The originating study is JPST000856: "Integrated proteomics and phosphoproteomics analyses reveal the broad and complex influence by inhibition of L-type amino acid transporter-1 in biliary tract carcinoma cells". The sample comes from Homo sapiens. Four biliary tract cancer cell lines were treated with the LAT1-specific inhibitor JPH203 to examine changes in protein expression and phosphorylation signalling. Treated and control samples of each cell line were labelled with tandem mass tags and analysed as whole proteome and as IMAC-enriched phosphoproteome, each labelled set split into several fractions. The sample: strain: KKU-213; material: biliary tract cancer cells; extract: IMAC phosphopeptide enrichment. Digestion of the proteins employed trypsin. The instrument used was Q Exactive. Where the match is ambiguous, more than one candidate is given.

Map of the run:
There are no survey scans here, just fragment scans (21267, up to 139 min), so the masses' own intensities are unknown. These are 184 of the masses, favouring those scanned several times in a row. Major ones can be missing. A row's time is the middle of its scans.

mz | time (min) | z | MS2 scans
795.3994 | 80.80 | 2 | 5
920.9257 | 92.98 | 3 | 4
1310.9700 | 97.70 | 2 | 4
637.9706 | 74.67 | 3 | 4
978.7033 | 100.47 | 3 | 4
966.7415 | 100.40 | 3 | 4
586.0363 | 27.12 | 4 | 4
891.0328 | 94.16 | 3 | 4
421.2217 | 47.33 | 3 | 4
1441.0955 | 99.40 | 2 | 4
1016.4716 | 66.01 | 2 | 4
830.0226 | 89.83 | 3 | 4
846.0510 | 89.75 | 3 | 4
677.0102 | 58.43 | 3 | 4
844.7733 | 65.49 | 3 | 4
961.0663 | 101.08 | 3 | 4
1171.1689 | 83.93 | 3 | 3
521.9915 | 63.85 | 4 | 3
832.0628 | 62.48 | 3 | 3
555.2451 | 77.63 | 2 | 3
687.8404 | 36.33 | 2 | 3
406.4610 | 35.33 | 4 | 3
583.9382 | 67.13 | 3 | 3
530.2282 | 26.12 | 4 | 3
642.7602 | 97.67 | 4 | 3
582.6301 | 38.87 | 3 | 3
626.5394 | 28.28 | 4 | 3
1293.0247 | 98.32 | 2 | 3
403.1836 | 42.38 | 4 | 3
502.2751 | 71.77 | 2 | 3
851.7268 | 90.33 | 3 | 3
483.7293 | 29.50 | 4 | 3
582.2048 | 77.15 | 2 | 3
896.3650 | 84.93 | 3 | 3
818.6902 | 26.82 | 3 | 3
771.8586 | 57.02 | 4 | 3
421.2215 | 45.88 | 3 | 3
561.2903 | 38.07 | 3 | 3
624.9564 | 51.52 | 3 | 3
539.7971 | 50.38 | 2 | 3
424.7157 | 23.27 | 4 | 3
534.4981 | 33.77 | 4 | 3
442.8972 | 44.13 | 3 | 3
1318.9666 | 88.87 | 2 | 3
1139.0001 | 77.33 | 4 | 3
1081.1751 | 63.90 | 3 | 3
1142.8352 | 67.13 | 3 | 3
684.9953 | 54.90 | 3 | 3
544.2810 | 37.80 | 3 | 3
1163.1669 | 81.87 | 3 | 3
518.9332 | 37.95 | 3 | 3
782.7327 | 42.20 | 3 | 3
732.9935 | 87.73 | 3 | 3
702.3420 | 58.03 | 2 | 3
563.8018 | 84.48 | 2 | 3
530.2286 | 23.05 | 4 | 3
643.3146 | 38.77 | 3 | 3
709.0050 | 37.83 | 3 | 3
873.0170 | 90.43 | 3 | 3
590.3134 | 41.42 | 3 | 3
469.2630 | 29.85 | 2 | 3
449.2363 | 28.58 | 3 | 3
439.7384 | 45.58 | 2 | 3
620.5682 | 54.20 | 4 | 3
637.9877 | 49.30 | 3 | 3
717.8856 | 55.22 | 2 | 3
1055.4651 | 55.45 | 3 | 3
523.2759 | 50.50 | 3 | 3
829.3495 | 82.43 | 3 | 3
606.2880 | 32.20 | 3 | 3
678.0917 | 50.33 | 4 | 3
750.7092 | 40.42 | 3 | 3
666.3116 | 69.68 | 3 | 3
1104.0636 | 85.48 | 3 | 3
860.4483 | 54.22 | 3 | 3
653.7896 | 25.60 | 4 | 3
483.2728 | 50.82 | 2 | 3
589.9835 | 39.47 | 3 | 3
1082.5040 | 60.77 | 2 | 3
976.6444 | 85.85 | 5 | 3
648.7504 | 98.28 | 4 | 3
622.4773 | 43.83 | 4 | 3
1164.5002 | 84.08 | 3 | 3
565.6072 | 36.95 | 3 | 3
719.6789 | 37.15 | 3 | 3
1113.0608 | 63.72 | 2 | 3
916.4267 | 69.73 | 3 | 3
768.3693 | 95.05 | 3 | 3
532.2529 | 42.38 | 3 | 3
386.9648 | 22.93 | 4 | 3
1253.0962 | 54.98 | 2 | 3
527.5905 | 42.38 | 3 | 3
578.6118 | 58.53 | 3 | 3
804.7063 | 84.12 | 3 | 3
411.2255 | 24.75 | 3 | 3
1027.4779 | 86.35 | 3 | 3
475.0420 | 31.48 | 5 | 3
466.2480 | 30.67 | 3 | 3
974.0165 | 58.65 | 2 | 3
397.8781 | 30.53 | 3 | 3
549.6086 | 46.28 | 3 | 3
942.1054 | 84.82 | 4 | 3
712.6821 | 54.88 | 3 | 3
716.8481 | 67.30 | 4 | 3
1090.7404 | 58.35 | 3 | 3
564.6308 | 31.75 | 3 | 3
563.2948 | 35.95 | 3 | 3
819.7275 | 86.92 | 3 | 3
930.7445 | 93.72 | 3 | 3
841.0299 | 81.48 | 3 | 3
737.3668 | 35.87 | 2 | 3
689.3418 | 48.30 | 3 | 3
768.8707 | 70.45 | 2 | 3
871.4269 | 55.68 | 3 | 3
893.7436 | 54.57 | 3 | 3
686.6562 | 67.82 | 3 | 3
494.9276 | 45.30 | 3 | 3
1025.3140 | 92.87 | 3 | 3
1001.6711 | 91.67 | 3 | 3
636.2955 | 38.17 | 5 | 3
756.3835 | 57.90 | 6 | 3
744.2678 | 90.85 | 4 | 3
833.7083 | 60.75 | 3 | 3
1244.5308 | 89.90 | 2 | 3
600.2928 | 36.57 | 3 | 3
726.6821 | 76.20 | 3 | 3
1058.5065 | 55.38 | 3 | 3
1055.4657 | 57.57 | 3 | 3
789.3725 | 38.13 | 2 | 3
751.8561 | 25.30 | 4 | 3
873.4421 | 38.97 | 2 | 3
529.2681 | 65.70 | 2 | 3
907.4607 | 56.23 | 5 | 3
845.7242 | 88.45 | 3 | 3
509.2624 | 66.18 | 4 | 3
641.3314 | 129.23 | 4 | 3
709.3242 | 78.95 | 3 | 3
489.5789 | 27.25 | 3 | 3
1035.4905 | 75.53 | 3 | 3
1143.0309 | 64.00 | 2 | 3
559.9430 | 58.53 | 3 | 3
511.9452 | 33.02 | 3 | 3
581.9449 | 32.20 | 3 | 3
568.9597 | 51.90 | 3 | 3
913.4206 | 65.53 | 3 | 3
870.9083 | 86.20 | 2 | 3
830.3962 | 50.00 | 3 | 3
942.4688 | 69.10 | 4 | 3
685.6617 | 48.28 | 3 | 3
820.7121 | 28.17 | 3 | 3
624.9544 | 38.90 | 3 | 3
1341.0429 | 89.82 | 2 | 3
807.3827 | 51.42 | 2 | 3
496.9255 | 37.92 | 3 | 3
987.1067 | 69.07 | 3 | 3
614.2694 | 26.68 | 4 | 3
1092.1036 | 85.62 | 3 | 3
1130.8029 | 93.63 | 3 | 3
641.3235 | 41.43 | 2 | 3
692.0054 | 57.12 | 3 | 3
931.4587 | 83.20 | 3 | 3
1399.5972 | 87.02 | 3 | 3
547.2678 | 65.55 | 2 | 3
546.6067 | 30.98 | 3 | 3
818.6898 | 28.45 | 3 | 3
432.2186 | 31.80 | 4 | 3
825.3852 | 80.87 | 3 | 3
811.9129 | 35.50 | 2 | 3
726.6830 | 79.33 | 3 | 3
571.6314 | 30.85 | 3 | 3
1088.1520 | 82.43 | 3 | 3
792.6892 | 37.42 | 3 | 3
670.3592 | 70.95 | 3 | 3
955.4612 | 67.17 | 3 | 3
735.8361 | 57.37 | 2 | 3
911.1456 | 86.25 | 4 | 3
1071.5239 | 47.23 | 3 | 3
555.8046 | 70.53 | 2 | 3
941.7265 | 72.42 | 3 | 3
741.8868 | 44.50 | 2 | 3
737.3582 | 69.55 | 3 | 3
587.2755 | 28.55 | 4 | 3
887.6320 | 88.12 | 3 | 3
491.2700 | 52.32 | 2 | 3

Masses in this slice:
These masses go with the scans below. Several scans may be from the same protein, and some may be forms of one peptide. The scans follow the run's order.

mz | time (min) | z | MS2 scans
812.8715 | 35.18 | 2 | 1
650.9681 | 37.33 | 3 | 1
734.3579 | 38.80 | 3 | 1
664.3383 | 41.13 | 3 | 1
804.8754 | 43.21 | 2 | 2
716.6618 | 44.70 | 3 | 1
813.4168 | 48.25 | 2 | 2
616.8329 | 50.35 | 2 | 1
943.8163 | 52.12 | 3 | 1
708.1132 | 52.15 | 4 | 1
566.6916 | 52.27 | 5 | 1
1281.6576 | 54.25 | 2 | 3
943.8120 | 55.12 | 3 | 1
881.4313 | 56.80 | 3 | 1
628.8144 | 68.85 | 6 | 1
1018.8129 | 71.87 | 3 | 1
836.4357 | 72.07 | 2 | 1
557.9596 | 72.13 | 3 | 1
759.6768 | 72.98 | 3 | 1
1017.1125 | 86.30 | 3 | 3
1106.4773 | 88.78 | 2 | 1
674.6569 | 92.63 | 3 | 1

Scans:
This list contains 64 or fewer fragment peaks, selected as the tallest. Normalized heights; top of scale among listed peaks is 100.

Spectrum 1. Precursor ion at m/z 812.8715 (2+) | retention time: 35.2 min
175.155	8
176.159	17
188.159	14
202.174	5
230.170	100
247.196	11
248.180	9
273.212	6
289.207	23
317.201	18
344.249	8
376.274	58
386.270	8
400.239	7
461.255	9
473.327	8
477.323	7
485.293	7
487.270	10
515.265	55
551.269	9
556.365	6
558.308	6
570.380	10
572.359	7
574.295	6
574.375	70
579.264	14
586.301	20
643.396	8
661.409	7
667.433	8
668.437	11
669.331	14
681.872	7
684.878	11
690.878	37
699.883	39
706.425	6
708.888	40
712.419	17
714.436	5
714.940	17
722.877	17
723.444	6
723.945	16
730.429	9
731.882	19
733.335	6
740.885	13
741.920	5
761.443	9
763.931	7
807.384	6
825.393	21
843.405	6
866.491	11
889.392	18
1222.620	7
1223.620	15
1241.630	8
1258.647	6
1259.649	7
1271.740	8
Peptide matches:
1. (+229.16)-SM(+15.99)DAM(+15.99)S(+79.97)SPTK(+229.16) - 0.50
2. (+229.16)-SM(+15.99)DAM(+15.99)SS(+79.97)PTK(+229.16) - 0.45
The doubt is over which residue is modified.
Peak annotations (best match):
  376.274 y1
  477.323 y2
  574.375 y3
  661.409 y4
  317.201 b1
  579.264 b3
  556.365 y3-H2O
  643.396 y4-H2O
  730.429 y5-H3PO4
  400.239 b2-CH4SO
  515.265 b3-CH4SO
  586.301 b4-CH4SO
  733.335 b5-CH4SO
  289.207 a1
  551.269 a3
  230.170 tag ion

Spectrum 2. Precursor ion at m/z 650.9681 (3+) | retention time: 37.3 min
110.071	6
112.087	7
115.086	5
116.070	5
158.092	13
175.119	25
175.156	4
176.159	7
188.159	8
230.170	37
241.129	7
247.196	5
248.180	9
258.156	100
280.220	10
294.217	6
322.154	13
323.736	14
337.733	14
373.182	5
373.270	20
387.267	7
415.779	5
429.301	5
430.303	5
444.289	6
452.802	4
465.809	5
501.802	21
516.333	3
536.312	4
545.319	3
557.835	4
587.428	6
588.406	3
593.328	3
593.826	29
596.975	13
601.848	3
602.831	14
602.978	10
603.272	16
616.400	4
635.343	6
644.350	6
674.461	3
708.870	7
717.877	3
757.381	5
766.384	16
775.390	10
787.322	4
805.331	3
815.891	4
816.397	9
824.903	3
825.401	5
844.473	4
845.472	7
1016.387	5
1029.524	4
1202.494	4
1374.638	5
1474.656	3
Peptide matches:
1. (+229.16)-K(+229.16)SVGGDS(+79.97)DTEDM(+15.99)R - 0.85
2. (+229.16)-K(+229.16)SVGGDSDT(+79.97)EDM(+15.99)R - 0.10
The doubt is over which residue is modified.
Peak annotations (best match):
  175.119 y1
  322.154 y2
  587.428 b1
  294.217 b1^2
  674.461 b2
  337.733 b2^2
  387.267 b3^2
  415.779 b4^2
  444.289 b5^2
  501.802 b6^2
  158.092 y1-NH3
  258.156 y2-CH4SO
  373.182 y3-CH4SO
  603.272 y5-CH4SO
  536.312 b7-H3PO4^2
  593.826 b8-H3PO4^2
  644.350 b9-H3PO4^2
  708.870 b10-H3PO4^2
  766.384 b11-H3PO4^2
  112.087 imm R-NH3
  230.170 tag ion

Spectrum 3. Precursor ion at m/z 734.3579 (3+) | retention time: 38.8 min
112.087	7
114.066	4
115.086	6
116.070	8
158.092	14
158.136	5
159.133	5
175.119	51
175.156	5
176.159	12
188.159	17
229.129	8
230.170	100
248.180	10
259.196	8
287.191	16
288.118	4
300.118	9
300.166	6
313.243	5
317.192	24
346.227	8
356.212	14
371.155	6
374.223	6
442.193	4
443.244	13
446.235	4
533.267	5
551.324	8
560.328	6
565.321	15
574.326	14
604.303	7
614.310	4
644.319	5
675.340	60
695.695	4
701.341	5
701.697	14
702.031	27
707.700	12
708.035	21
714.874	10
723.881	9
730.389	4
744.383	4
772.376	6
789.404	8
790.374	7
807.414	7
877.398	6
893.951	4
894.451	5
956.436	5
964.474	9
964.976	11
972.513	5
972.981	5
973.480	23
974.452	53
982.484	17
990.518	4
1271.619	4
Peptide matches:
1. (+229.16)-GSS(+79.97)GGSGAK(+229.16)PSDAASEAAR - 0.50
2. (+229.16)-GSSGGS(+79.97)GAK(+229.16)PSDAASEAAR - 0.40
3. (+229.16)-GS(+79.97)SGGSGAK(+229.16)PSDAASEAAR - 0.05
The doubt is over which residue is modified.
Peak annotations (best match):
  175.119 y1
  317.192 y3
  446.235 y4
  533.267 y5
  604.303 y6
  675.340 y7
  790.374 y8
  877.398 y9
  974.452 y10
  730.389 y13^2
  287.191 b1
  374.223 b2
  614.310 b9^2
  158.092 y1-NH3
  229.129 y2-NH3
  300.166 y3-NH3
  956.436 y10-H2O
  356.212 b2-H2O
  443.244 b3-H3PO4
  644.319 b6-H3PO4
  701.341 b7-H3PO4
  772.376 b8-H3PO4
  565.321 b9-H3PO4^2
  714.874 b12-H3PO4^2
  893.951 b16-H3PO4^2
  259.196 a1
  346.227 a2
  701.697 p-H3PO4^3
  288.118 internal ASE
  300.118 internal PSD
  371.155 internal PSDA
  442.193 internal PSDAA
  112.087 imm R-NH3
  230.170 tag ion
  702.031 p-H3PO4^3 isotope
  894.451 b16-H3PO4^2 isotope

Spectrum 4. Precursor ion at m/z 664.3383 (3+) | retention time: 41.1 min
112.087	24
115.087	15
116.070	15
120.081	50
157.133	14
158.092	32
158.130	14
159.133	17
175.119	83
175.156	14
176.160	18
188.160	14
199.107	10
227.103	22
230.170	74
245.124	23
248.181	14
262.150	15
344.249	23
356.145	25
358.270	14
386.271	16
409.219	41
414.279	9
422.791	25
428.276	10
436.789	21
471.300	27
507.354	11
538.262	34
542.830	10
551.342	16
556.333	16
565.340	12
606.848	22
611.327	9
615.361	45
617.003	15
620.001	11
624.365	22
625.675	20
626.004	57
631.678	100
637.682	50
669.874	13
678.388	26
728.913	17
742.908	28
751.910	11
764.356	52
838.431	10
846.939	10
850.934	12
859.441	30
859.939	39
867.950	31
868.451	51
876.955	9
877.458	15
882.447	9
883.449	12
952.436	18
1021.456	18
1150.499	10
Peptide matches:
1. (+229.16)-RK(+229.16)ES(+79.97)STPEEFSR - 0.95
Peak annotations:
  175.119 y1
  262.150 y2
  409.219 y3
  538.262 y4
  764.356 y6
  952.436 y8
  386.271 b1
  436.789 b3^2
  158.092 y1-NH3
  245.124 y2-NH3
  1021.456 y9-H3PO4
  1150.499 y10-H3PO4
  428.276 b3-NH3^2
  471.300 b4-H3PO4^2
  565.340 b6-H3PO4^2
  678.388 b8-H3PO4^2
  742.908 b9-H3PO4^2
  631.678 p-H3PO4^3
  199.107 internal TP
  227.103 internal PE
  356.145 internal PEE
  112.087 imm R-NH3
  120.081 imm F
  230.170 tag ion

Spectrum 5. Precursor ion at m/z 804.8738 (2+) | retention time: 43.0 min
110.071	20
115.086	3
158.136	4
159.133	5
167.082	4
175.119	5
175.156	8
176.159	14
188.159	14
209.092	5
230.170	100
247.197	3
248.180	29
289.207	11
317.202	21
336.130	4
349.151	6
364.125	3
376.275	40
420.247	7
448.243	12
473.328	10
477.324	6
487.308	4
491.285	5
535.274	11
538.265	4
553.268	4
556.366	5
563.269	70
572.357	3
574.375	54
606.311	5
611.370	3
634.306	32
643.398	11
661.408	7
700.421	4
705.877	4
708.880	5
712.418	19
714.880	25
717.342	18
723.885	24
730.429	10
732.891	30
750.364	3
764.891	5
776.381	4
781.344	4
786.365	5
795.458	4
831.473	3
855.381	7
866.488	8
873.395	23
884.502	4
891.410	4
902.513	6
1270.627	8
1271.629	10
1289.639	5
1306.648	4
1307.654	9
Peptide matches:
1. (+229.16)-SMDAM(+15.99)S(+79.97)SPTK(+229.16) - 0.65
2. (+229.16)-SMDAM(+15.99)SS(+79.97)PTK(+229.16) - 0.35
The doubt is over which residue is modified.
Peak annotations (best match):
  376.275 y1
  477.324 y2
  574.375 y3
  661.408 y4
  317.202 b1
  448.243 b2
  563.269 b3
  634.306 b4
  781.344 b5
  556.366 y3-H2O
  643.398 y4-H2O
  730.429 y5-H3PO4
  717.342 b5-CH4SO
  289.207 a1
  420.247 a2
  535.274 a3
  606.311 a4
  230.170 tag ion

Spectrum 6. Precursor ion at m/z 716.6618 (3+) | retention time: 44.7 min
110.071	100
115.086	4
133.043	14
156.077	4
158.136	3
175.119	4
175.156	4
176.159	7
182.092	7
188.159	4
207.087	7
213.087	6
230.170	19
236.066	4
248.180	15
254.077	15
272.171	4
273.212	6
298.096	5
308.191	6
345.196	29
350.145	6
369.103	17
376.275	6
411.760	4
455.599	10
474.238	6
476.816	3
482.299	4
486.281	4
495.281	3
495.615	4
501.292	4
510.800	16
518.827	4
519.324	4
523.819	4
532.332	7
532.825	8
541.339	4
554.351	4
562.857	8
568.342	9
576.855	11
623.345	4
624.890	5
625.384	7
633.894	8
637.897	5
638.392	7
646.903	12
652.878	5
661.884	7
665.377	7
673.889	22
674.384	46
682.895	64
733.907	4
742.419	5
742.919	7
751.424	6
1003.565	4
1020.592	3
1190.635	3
Peptide matches:
1. (+229.16)-DRRPLLTAPDHC(+57.02)S(+79.97)DDA - 0.90
Peak annotations:
  345.196 b1
  501.292 b2
  541.339 b7^2
  576.855 b8^2
  625.384 b9^2
  682.895 b10^2
  751.424 b11^2
  482.299 b6-NH3^2
  532.332 b7-H2O^2
  532.825 b7-NH3^2
  568.342 b8-NH3^2
  673.889 b10-H2O^2
  674.384 b10-NH3^2
  742.419 b11-H2O^2
  213.087 internal PD
  298.096 internal HC(+57.02)
  350.145 internal PDH
  110.071 imm H
  133.043 imm C(cam)
  230.170 tag ion
  742.919 b11-H2O^2 isotope

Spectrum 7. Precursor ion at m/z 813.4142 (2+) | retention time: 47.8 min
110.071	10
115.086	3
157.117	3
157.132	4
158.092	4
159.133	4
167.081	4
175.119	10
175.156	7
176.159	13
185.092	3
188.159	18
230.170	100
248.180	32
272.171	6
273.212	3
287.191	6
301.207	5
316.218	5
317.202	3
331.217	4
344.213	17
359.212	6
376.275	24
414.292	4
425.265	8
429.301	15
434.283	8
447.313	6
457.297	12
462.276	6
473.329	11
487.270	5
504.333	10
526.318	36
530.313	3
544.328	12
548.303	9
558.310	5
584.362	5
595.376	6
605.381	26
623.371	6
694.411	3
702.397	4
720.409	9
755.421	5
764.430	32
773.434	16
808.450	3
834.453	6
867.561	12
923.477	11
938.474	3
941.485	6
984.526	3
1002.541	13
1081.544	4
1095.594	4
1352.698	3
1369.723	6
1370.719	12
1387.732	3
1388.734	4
Peptide matches:
1. (+229.16)-GGLS(+79.97)PANDTGAK(+229.16) - 0.90
Peak annotations:
  376.275 y1
  447.313 y2
  504.333 y3
  605.381 y4
  720.409 y5
  834.453 y6
  1002.541 y8
  287.191 b1
  344.213 b2
  457.297 b3
  702.397 y5-H2O
  984.526 y8-H2O
  526.318 b4-H3PO4
  623.371 b5-H3PO4
  694.411 b6-H3PO4
  808.450 b7-H3PO4
  923.477 b8-H3PO4
  1081.544 b10-H3PO4
  316.218 a2
  429.301 a3
  764.430 p-H3PO4^2
  230.170 tag ion

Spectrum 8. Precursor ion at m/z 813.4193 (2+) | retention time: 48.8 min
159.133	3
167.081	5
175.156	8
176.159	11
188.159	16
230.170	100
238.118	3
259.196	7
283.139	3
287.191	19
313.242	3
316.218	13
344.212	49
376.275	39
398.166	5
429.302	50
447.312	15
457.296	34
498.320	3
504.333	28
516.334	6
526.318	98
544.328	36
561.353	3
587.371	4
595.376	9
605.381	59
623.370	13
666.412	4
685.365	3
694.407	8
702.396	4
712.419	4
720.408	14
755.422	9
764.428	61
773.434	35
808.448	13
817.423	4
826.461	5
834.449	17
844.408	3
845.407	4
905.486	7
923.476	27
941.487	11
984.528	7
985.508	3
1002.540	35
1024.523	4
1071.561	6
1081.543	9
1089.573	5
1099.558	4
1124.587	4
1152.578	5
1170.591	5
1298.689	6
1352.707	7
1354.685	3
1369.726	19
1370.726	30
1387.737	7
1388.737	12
Same precursor as scan 7. Recurring here: scan 7's b3, y1, y2, y3, y4, y5, y6 and y8.
Peptide matches:
1. (+229.16)-GGLS(+79.97)PANDTGAK(+229.16) - 0.99
Peak annotations:
  376.275 y1
  447.312 y2
  504.333 y3
  605.381 y4
  720.408 y5
  834.449 y6
  905.486 y7
  1002.540 y8
  287.191 b1
  344.212 b2
  457.296 b3
  587.371 y4-H2O
  702.396 y5-H2O
  817.423 y6-NH3
  984.528 y8-H2O
  985.508 y8-NH3
  1071.561 y9-H3PO4
  526.318 b4-H3PO4
  623.370 b5-H3PO4
  694.407 b6-H3PO4
  808.448 b7-H3PO4
  923.476 b8-H3PO4
  1024.523 b9-H3PO4
  1081.543 b10-H3PO4
  1152.578 b11-H3PO4
  259.196 a1
  316.218 a2
  429.302 a3
  764.428 p-H3PO4^2
  283.139 internal PAN
  398.166 internal PAND
  230.170 tag ion

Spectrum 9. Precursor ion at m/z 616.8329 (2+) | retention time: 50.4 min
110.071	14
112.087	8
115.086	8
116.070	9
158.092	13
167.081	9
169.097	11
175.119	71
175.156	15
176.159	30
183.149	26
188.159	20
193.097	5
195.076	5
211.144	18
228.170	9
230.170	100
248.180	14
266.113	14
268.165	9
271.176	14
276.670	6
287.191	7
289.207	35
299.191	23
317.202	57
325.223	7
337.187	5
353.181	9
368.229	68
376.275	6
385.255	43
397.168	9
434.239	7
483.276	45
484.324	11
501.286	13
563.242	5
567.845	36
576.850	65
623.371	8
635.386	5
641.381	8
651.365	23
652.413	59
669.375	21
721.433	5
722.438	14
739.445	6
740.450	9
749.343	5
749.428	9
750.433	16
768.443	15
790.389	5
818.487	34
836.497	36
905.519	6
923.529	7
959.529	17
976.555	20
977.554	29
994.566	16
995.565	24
Peptide matches:
1. (+229.16)-S(+79.97)PSPAVPLR - 0.95
Peak annotations:
  175.119 y1
  385.255 y3
  484.324 y4
  652.413 y6
  739.445 y7
  836.497 y8
  397.168 b1
  749.343 b5
  158.092 y1-NH3
  271.176 y2-NH3
  368.229 y3-NH3
  635.386 y6-NH3
  721.433 y7-H2O
  818.487 y8-H2O
  483.276 b3-H3PO4
  563.242 b3-H2O
  651.365 b5-H3PO4
  750.433 b6-H3PO4
  567.845 p-H3PO4^2
  268.165 internal PAV
  353.181 internal PSPA
  112.087 imm R-NH3
  230.170 tag ion

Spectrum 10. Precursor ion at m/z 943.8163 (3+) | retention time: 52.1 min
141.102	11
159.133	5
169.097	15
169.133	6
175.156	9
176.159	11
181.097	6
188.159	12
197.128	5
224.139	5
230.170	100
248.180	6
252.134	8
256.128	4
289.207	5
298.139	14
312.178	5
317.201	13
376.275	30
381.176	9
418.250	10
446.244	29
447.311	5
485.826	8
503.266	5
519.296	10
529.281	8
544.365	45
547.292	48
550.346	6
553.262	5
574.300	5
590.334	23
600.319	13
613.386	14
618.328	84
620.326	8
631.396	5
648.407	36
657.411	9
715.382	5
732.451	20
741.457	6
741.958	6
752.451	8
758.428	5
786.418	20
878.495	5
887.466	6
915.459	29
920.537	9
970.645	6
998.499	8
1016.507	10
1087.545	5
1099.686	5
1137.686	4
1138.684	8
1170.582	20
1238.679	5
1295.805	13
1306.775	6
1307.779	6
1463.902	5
Peptide matches:
1. (+229.16)-SETAPAETAT(+79.97)PAPVEK(+229.16)S(+79.97)PAK(+229.16) - 0.99
Peak annotations:
  376.275 y1
  447.311 y2
  544.365 y3
  317.201 b1
  446.244 b2
  547.292 b3
  618.328 b4
  715.382 b5
  786.418 b6
  915.459 b7
  1016.507 b8
  1087.545 b9
  613.386 y4-H3PO4
  970.645 y5-H3PO4
  485.826 y5-H3PO4^2
  1099.686 y6-H3PO4
  550.346 y6-H3PO4^2
  590.334 y6-H2O^2
  1295.805 y8-H3PO4
  648.407 y8-H3PO4^2
  1463.902 y10-H3PO4
  732.451 y10-H3PO4^2
  529.281 b3-H2O
  600.319 b4-H2O
  998.499 b8-H2O
  1170.582 b10-H3PO4
  289.207 a1
  418.250 a2
  519.296 a3
  758.428 a6
  887.466 a7
  141.102 internal AP-CO
  169.097 internal AP
  169.133 internal PV-CO
  197.128 internal PV
  298.139 internal PAE
  230.170 tag ion

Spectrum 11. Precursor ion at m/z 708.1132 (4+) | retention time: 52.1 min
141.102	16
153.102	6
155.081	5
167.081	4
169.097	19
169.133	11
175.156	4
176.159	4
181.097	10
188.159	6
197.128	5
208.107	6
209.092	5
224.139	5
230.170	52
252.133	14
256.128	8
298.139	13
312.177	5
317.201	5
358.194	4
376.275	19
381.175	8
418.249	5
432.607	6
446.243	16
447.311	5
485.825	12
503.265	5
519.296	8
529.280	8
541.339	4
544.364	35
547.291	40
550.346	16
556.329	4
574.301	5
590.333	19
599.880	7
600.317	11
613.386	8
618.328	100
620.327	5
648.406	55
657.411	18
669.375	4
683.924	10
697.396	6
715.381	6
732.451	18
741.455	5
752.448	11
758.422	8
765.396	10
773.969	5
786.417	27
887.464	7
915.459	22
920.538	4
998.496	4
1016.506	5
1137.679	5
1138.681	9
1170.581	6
Same neutral mass as scan 10, at another charge and at about the same time. Shared peaks include that scan's b4, b5, b6, b7, b8, y1, y2 and y3.
Peptide matches:
1. (+229.16)-SETAPAETAT(+79.97)PAPVEK(+229.16)S(+79.97)PAK(+229.16) - 0.98
Peak annotations:
  376.275 y1
  447.311 y2
  544.364 y3
  697.396 y8^2
  317.201 b1
  446.243 b2
  547.291 b3
  618.328 b4
  715.381 b5
  786.417 b6
  915.459 b7
  1016.506 b8
  613.386 y4-H3PO4
  485.825 y5-H3PO4^2
  550.346 y6-H3PO4^2
  590.333 y6-H2O^2
  599.880 y7-H3PO4^2
  648.406 y8-H3PO4^2
  683.924 y9-H3PO4^2
  732.451 y10-H3PO4^2
  529.280 b3-H2O
  600.317 b4-H2O
  998.496 b8-H2O
  1170.581 b10-H3PO4
  418.249 a2
  519.296 a3
  758.422 a6
  887.464 a7
  141.102 internal AP-CO
  169.097 internal AP
  169.133 internal PV-CO
  197.128 internal PV
  298.139 internal PAE
  230.170 tag ion

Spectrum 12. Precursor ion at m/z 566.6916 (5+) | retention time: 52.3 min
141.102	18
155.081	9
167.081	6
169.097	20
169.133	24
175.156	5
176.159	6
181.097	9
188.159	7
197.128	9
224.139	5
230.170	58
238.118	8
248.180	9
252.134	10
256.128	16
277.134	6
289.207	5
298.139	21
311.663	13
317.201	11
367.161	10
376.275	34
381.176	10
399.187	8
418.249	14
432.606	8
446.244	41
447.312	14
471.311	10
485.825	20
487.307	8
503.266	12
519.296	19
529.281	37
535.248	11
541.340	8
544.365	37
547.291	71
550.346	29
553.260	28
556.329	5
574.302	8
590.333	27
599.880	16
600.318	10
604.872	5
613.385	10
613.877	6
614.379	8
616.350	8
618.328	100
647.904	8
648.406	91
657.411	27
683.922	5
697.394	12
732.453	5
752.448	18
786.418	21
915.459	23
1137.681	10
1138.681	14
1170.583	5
Same neutral mass as scan 11, in a different charge state and at about the same time. Recurring here: scan 11's b3, b4, b6, b7, y1, y2, y3 and y8^2.
Peptide matches:
1. (+229.16)-SETAPAETAT(+79.97)PAPVEK(+229.16)S(+79.97)PAK(+229.16) - 0.85
2. (+229.16)-SETAPAET(+79.97)ATPAPVEK(+229.16)S(+79.97)PAK(+229.16) - 0.10
The doubt is over which residue is modified.
Peak annotations (best match):
  376.275 y1
  447.312 y2
  544.365 y3
  697.394 y8^2
  317.201 b1
  446.244 b2
  547.291 b3
  618.328 b4
  786.418 b6
  915.459 b7
  613.385 y4-H3PO4
  485.825 y5-H3PO4^2
  550.346 y6-H3PO4^2
  590.333 y6-H2O^2
  599.880 y7-H3PO4^2
  648.406 y8-H3PO4^2
  683.922 y9-H3PO4^2
  732.453 y10-H3PO4^2
  529.281 b3-H2O
  600.318 b4-H2O
  1170.583 b10-H3PO4
  289.207 a1
  418.249 a2
  519.296 a3
  141.102 internal AP-CO
  169.097 internal AP
  169.133 internal PV-CO
  197.128 internal PV
  298.139 internal PAE
  399.187 internal ETAP
  487.307 internal EK(+229.16)
  230.170 tag ion

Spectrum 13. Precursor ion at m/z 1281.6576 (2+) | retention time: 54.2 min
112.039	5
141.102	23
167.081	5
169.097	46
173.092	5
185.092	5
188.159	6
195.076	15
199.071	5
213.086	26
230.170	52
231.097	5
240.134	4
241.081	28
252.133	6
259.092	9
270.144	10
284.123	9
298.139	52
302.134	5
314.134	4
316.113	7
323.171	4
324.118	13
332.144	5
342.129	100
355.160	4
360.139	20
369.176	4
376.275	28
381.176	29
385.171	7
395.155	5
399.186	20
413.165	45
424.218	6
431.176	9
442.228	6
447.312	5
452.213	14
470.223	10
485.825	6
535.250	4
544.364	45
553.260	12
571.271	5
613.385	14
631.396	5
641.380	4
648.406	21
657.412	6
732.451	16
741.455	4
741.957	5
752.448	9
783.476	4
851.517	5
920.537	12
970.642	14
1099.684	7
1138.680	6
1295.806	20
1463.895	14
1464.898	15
Against scan 12, this peptide measures about 267.12 Da lighter. Recurring here: that scan's y1, y2 and y3.
Peptide matches:
1. (+42.01)-SETAPAETATPAPVEK(+229.16)S(+79.97)PAK(+229.16) - 0.99
Peak annotations:
  376.275 y1
  447.312 y2
  544.364 y3
  259.092 b2
  360.139 b3
  431.176 b4
  613.385 y4-H3PO4
  970.642 y5-H3PO4
  1099.684 y6-H3PO4
  1295.806 y8-H3PO4
  1463.895 y10-H3PO4
  732.451 y10-H3PO4^2
  241.081 b2-H2O
  342.129 b3-H2O
  413.165 b4-H2O
  231.097 a2
  332.144 a3
  141.102 internal AP-CO
  169.097 internal AP
  173.092 internal TA
  240.134 internal APA
  252.133 internal TAP-H2O
  270.144 internal TAP
  284.123 internal ETA-H2O
  298.139 internal PAE
  302.134 internal ETA
  369.176 internal APAE
  399.186 internal ETAP
  470.223 internal PAETA
  571.271 internal PAETAT
  851.517 internal PAPVEK(+229.16)
  230.170 tag ion
  1464.898 y10-H3PO4 isotope

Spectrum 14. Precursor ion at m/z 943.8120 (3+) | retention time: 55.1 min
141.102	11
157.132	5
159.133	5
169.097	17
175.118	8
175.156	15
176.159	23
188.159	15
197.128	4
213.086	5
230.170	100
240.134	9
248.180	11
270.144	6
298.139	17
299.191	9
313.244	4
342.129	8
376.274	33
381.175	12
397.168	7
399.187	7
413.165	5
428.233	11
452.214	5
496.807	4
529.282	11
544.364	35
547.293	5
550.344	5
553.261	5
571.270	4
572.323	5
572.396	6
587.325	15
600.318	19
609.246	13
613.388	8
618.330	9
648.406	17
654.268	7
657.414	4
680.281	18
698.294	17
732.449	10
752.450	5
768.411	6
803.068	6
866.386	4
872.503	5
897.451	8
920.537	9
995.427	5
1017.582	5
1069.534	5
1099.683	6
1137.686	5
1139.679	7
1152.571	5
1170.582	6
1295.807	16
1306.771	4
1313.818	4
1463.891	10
Against scan 13, this peptide measures about 267.11 Da heavier. Recurring here: scan 13's y1 and y3. Shifted by that mass: scan 13's b4 to 698.294.
Peptide matches:
1. (+229.16)-S(+79.97)ETAPAETATPAPVEK(+229.16)S(+79.97)PAK(+229.16) - 0.99
Peak annotations:
  376.274 y1
  544.364 y3
  397.168 b1
  698.294 b4
  866.386 b6
  995.427 b7
  613.388 y4-H3PO4
  1099.683 y6-H3PO4
  550.344 y6-H3PO4^2
  1295.807 y8-H3PO4
  648.406 y8-H3PO4^2
  1463.891 y10-H3PO4
  732.449 y10-H3PO4^2
  1017.582 y16-H3PO4^2
  428.233 b2-H3PO4
  529.282 b3-H3PO4
  609.246 b3-H2O
  600.318 b4-H3PO4
  680.281 b4-H2O
  768.411 b6-H3PO4
  897.451 b7-H3PO4
  1069.534 b9-H3PO4
  1170.582 b10-H3PO4
  240.134 internal APA
  270.144 internal TAP
  298.139 internal PAE
  399.187 internal ETAP
  571.270 internal PAETAT
  230.170 tag ion

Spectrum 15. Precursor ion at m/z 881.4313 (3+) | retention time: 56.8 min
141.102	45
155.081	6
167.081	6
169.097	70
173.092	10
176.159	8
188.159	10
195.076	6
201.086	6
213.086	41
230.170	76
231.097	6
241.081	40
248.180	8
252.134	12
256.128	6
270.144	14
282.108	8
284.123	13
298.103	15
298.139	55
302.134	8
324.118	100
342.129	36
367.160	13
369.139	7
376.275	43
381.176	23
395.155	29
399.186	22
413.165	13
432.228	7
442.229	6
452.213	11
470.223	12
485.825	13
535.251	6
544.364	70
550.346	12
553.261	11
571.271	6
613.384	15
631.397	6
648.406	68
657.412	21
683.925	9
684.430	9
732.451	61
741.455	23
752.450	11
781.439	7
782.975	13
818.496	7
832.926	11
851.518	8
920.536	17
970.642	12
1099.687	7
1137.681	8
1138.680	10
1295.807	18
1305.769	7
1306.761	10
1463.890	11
Peptide matches:
1. (+42.01)-S(+79.97)ETAPAETATPAPVEK(+229.16)S(+79.97)PAK(+229.16) - 0.40
2. (+42.01)-SET(+79.97)APAETATPAPVEK(+229.16)S(+79.97)PAK(+229.16) - 0.35
3. (+42.01)-SETAPAET(+79.97)ATPAPVEK(+229.16)S(+79.97)PAK(+229.16) - 0.20
The doubt is over which residue is modified.
Peak annotations (best match):
  376.275 y1
  544.364 y3
  781.439 y10^2
  613.384 y4-H3PO4
  970.642 y5-H3PO4
  485.825 y5-H3PO4^2
  1099.687 y6-H3PO4
  550.346 y6-H3PO4^2
  1295.807 y8-H3PO4
  648.406 y8-H3PO4^2
  683.925 y9-H3PO4^2
  1463.890 y10-H3PO4
  732.451 y10-H3PO4^2
  782.975 y11-H3PO4^2
  818.496 y12-H3PO4^2
  241.081 b2-H3PO4
  342.129 b3-H3PO4
  413.165 b4-H3PO4
  252.134 internal TAP-H2O
  270.144 internal TAP
  284.123 internal ETA-H2O
  298.139 internal PAE
  302.134 internal ETA
  399.186 internal ETAP
  470.223 internal PAETA
  571.271 internal PAETAT
  851.518 internal PAPVEK(+229.16)
  230.170 tag ion
  684.430 y9-H3PO4^2 isotope

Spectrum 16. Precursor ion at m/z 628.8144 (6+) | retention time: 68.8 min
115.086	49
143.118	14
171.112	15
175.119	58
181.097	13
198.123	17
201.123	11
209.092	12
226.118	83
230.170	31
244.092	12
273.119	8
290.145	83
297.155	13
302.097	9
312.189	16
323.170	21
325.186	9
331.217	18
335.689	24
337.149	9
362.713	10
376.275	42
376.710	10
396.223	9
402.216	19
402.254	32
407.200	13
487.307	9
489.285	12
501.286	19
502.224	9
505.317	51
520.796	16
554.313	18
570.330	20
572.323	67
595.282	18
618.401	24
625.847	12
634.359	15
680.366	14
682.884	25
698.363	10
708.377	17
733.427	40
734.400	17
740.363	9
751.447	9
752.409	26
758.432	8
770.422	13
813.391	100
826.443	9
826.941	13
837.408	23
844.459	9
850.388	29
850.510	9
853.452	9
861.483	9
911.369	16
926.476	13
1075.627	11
Peptide matches:
1. (+229.16)-TAST(+79.97)PTPPQTGGGLEPQAN(+0.98)GETPQVAVIVRPDDR with an M+1 precursor - 0.60
2. (+229.16)-TAST(+79.97)PTPPQTGGGLEPQANGETPQVAVIVRPDDR with an M+2 precursor - 0.20
3. other - 0.20
A deamidated peptide is hard to tell from a heavier isotope of the unmodified one.
Peak annotations (best match):
  175.119 y1
  290.145 y2
  502.224 y4
  520.796 y9^2
  570.330 y10^2
  634.359 y11^2
  682.884 y12^2
  826.443 y15^2
  331.217 b1
  402.254 b2
  489.285 b3
  273.119 y2-NH3
  740.363 y6-NH3
  853.452 y7-NH3
  625.847 y11-NH3^2
  572.323 b4-H3PO4
  770.422 b6-H3PO4
  850.388 b6-H2O
  244.092 internal AN(+0.98)G
  297.155 internal PQA
  302.097 internal N(+0.98)GE
  323.170 internal PPQ
  325.186 internal PQV
  396.223 internal PQVA
  230.170 tag ion
  826.941 y15^2 isotope

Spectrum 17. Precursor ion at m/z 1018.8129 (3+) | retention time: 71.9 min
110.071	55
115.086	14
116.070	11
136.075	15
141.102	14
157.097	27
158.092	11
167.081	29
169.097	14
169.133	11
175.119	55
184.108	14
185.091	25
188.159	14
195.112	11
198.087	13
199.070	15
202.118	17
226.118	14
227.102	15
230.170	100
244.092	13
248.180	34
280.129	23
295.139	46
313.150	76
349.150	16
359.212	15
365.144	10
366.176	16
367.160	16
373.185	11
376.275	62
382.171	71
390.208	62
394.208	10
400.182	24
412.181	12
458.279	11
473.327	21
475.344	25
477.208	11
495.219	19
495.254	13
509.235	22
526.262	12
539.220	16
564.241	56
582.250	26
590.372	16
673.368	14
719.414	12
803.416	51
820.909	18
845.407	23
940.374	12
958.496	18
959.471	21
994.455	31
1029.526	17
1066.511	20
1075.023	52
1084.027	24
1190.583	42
Peptide matches:
1. (+229.16)-EVEEELATSGGQS(+79.97)PTGEQIPQFQQR - 0.30
2. (+229.16)-EVEEELAT(+79.97)SGGQSPTGEQIPQFQQR - 0.20
3. (+229.16)-EVEEELATS(+79.97)GGQSPTGEQIPQFQQR - 0.20
4. (+229.16)-EVEEELATSGGQSPT(+79.97)GEQIPQFQQR - 0.15
The doubt is over which residue is modified.
Peak annotations (best match):
  175.119 y1
  803.416 y6
  359.212 b1
  458.279 b2
  845.407 b5
  958.496 b6
  1029.526 b7
  158.092 y1-NH3
  230.170 tag ion

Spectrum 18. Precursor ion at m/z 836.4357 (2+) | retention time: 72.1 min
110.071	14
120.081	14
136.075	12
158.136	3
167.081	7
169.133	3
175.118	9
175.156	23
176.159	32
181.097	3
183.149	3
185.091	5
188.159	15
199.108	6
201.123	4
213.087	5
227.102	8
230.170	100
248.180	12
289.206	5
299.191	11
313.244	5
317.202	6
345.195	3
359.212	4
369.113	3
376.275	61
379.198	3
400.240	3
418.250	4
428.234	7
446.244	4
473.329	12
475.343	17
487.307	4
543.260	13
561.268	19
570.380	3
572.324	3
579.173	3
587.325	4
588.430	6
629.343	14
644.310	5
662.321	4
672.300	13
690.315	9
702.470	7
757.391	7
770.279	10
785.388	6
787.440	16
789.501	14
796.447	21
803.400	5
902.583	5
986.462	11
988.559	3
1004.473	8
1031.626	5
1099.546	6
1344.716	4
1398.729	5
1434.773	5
Peptide matches:
1. (+229.16)-S(+79.97)EDEISNLVK(+229.16) - 0.99
Peak annotations:
  376.275 y1
  475.343 y2
  588.430 y3
  702.470 y4
  789.501 y5
  902.583 y6
  1031.626 y7
  770.279 b4
  629.343 y9-H2O^2
  428.234 b2-H3PO4
  543.260 b3-H3PO4
  672.300 b4-H3PO4
  785.388 b5-H3PO4
  986.462 b7-H3PO4
  1099.546 b8-H3PO4
  787.440 p-H3PO4^2
  230.170 tag ion

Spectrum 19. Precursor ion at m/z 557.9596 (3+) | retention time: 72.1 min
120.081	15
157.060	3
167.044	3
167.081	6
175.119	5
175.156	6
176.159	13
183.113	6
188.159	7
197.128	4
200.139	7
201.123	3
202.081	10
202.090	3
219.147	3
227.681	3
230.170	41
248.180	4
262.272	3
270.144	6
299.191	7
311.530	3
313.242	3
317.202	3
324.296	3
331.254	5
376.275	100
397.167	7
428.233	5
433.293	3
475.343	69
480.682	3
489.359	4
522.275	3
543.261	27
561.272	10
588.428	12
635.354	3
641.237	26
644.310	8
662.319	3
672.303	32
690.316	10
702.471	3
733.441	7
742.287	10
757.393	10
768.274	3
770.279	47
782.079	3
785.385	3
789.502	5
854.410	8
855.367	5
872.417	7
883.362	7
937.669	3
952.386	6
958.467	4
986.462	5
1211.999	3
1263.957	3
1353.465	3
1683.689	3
Same neutral mass as scan 18, at another charge and at about the same time. Shared peaks include that scan's b4, y1, y2, y3, y4 and y5.
Peptide matches:
1. (+229.16)-S(+79.97)EDEISNLVK(+229.16) - 0.99
Peak annotations:
  376.275 y1
  475.343 y2
  588.428 y3
  702.471 y4
  789.502 y5
  397.167 b1
  641.237 b3
  770.279 b4
  883.362 b5
  428.233 b2-H3PO4
  543.261 b3-H3PO4
  672.303 b4-H3PO4
  785.385 b5-H3PO4
  872.417 b6-H3PO4
  952.386 b6-H2O
  986.462 b7-H3PO4
  742.287 a4
  855.367 a5
  183.113 internal IS-H2O
  201.123 internal IS
  202.081 internal SN
  230.170 tag ion

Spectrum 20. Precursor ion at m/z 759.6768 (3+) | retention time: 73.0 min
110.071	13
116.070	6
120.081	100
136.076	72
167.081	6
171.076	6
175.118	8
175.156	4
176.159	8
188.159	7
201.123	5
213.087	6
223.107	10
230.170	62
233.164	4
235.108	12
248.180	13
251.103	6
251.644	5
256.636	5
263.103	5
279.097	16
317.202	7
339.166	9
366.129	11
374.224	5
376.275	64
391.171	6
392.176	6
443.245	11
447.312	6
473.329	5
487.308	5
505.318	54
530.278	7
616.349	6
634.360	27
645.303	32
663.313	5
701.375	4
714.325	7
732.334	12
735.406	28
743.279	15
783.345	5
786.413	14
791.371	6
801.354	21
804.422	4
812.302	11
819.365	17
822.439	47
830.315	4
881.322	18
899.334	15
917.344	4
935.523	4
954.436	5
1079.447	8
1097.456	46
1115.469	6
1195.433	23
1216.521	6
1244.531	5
Peptide matches:
1. (+229.16)-SGS(+79.97)SDSSYDFLSTEEK(+229.16) - 0.75
2. (+229.16)-SGSS(+79.97)DSSYDFLSTEEK(+229.16) - 0.20
The doubt is over which residue is modified.
Peak annotations (best match):
  376.275 y1
  505.318 y2
  634.360 y3
  735.406 y4
  822.439 y5
  935.523 y6
  317.202 b1
  374.224 b2
  743.279 b5
  830.315 b6
  917.344 b7
  1195.433 b9
  487.308 y2-H2O
  616.349 y3-H2O
  804.422 y5-H2O
  443.245 b3-H3PO4
  530.278 b4-H3PO4
  645.303 b5-H3PO4
  732.334 b6-H3PO4
  812.302 b6-H2O
  819.365 b7-H3PO4
  899.334 b7-H2O
  1097.456 b9-H3PO4
  1244.531 b10-H3PO4
  201.123 internal LS
  223.107 internal SY-CO
  235.108 internal DF-CO
  251.103 internal SY
  263.103 internal DF
  279.097 internal YD
  366.129 internal SYD
  120.081 imm F
  136.076 imm Y
  230.170 tag ion

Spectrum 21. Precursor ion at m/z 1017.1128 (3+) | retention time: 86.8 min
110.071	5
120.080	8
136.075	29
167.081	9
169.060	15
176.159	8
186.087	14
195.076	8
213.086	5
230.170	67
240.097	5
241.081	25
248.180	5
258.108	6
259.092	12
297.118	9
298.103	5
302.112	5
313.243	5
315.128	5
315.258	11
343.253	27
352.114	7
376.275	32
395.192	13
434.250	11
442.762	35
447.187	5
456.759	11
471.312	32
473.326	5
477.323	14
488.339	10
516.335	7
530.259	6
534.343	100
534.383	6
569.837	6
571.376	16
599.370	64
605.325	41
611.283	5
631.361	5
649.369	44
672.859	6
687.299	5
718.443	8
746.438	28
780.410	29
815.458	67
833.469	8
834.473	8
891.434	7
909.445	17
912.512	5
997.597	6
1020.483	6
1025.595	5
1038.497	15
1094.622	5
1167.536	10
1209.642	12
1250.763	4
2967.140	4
Peptide matches:
1. (+229.16)-LQQFSPLS(+79.97)DY(+79.97)EGQEEEMN(+0.98)GTK(+229.16) - 0.90
Peak annotations:
  376.275 y1
  477.323 y2
  534.343 y3
  649.369 y4
  780.410 y5
  909.445 y6
  1038.497 y7
  1167.536 y8
  343.253 b1
  471.312 b2
  599.370 b3
  746.438 b4
  833.469 b5
  516.335 y3-H2O
  631.361 y4-H2O
  891.434 y6-H2O
  1020.483 y7-H2O
  815.458 b5-H2O
  912.512 b6-H2O
  1025.595 b7-H2O
  315.258 a1
  571.376 a3
  718.443 a4
  186.087 internal GQ
  240.097 internal QE-H2O
  241.081 internal EE-H2O
  258.108 internal QE
  259.092 internal EE
  297.118 internal EGQ-H2O
  315.128 internal EGQ
  120.080 imm F
  136.075 imm Y
  230.170 tag ion
  834.473 b5 isotope

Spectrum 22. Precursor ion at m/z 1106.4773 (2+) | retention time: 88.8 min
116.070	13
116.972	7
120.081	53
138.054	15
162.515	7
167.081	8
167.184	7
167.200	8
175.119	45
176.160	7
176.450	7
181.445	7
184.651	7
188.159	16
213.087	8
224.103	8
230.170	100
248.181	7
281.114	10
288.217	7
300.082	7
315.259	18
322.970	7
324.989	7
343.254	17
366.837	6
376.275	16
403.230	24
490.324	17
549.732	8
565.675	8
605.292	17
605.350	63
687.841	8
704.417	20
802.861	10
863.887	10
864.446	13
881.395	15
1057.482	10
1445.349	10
Peptide matches:
1. (+229.16)-LFDVC(+57.02)GS(+79.97)QDFESDLDR - 0.99
Peak annotations:
  175.119 y1
  403.230 y3
  605.292 y5
  881.395 y7
  343.254 b1
  490.324 b2
  605.350 b3
  704.417 b4
  864.446 b5
  315.259 a1
  1057.482 p-H3PO4^2
  120.081 imm F
  230.170 tag ion

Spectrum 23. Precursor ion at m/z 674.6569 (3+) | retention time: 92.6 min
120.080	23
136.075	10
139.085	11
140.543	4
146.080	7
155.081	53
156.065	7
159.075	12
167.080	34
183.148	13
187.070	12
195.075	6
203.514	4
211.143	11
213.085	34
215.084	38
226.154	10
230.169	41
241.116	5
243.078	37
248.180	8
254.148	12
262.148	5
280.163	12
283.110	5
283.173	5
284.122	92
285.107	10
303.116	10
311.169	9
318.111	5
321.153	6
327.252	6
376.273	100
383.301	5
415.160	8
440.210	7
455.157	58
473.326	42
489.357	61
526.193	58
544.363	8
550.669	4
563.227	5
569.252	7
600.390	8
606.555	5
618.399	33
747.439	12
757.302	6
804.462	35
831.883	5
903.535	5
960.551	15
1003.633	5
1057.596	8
Peptide matches:
1. (+42.01)-S(+79.97)MPDAMPLPGVGEELK(+229.16) - 0.99
Peak annotations:
  376.273 y1
  489.357 y2
  618.399 y3
  747.439 y4
  804.462 y5
  903.535 y6
  960.551 y7
  1057.596 y8
  600.390 y3-H2O
  243.078 b2-H3PO4
  455.157 b4-H3PO4
  526.193 b5-H3PO4
  155.081 internal PG
  159.075 internal DA-CO
  183.148 internal PL-CO
  187.070 internal DA
  211.143 internal PL
  213.085 internal PD
  254.148 internal PGV
  284.122 internal PDA
  311.169 internal PGVG
  318.111 internal DAM
  415.160 internal MPDA
  440.210 internal PGVGE
  569.252 internal PGVGEE
  230.169 tag ion

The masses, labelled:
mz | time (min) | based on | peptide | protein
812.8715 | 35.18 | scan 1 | (+229.16)-SM(+15.99)DAM(+15.99)S(+79.97)SPTK(+229.16) (site uncertain) | MACF1
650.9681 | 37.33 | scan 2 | (+229.16)-K(+229.16)SVGGDS(+79.97)DTEDM(+15.99)R (site uncertain) | TASOR
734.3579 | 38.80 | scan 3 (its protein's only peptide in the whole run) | (+229.16)-GSS(+79.97)GGSGAK(+229.16)PSDAASEAAR (site uncertain) | EIF4G1 (rests on one peptide)
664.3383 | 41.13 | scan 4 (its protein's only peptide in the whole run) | (+229.16)-RK(+229.16)ES(+79.97)STPEEFSR | CIT (rests on one peptide)
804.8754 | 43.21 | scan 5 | (+229.16)-SMDAM(+15.99)S(+79.97)SPTK(+229.16) (site uncertain) | MACF1
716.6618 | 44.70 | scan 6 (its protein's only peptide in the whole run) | (+229.16)-DRRPLLTAPDHC(+57.02)S(+79.97)DDA | REXO4 (rests on one peptide)
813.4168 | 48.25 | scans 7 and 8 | (+229.16)-GGLS(+79.97)PANDTGAK(+229.16) | NMT1
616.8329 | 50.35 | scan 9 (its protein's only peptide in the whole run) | (+229.16)-S(+79.97)PSPAVPLR | NFRKB (rests on one peptide)
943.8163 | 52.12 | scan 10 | (+229.16)-SETAPAETAT(+79.97)PAPVEK(+229.16)S(+79.97)PAK(+229.16) | H1-5
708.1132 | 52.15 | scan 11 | (+229.16)-SETAPAETAT(+79.97)PAPVEK(+229.16)S(+79.97)PAK(+229.16) | H1-5
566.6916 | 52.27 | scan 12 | (+229.16)-SETAPAETAT(+79.97)PAPVEK(+229.16)S(+79.97)PAK(+229.16) (site uncertain) | H1-5
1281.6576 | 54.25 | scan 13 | (+42.01)-SETAPAETATPAPVEK(+229.16)S(+79.97)PAK(+229.16) | H1-5
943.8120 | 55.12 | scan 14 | (+229.16)-S(+79.97)ETAPAETATPAPVEK(+229.16)S(+79.97)PAK(+229.16) | H1-5
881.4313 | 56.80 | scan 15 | (+42.01)-S(+79.97)ETAPAETATPAPVEK(+229.16)S(+79.97)PAK(+229.16) (site uncertain) | H1-5
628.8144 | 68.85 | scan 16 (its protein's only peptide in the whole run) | (+229.16)-TAST(+79.97)PTPPQTGGGLEPQAN(+0.98)GETPQVAVIVRPDDR with an M+1 precursor (uncertain) | EIF4G1, if the peptide is right (rests on one peptide)
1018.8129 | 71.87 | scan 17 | (+229.16)-EVEEELATSGGQS(+79.97)PTGEQIPQFQQR (site uncertain) | MACF1
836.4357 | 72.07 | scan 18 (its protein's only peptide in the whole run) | (+229.16)-S(+79.97)EDEISNLVK(+229.16) | ACACA (rests on one peptide)
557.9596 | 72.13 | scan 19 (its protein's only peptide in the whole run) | (+229.16)-S(+79.97)EDEISNLVK(+229.16) | ACACA (rests on one peptide)
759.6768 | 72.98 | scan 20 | (+229.16)-SGS(+79.97)SDSSYDFLSTEEK(+229.16) (site uncertain) | SARG
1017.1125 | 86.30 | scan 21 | (+229.16)-LQQFSPLS(+79.97)DY(+79.97)EGQEEEMN(+0.98)GTK(+229.16) | TASOR
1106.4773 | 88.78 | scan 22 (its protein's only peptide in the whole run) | (+229.16)-LFDVC(+57.02)GS(+79.97)QDFESDLDR | RAD50 (rests on one peptide)
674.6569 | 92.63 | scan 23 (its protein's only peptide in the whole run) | (+42.01)-S(+79.97)MPDAMPLPGVGEELK(+229.16) | AHCYL1 (rests on one peptide)

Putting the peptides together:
- Scans 1, 5 and 17: 2 peptides of Microtubule-actin cross-linking factor 1, isoforms 1/2/3/4/5 (MACF1, Q9UPN3). These scans cover residues 4490-4499 and 5580-5604 of its 7388 residues.
- Scans 2 and 21: 2 peptides of Protein TASOR (TASOR, Q9UK61). These scans cover residues 629-649 and 693-705 of its 1670 residues.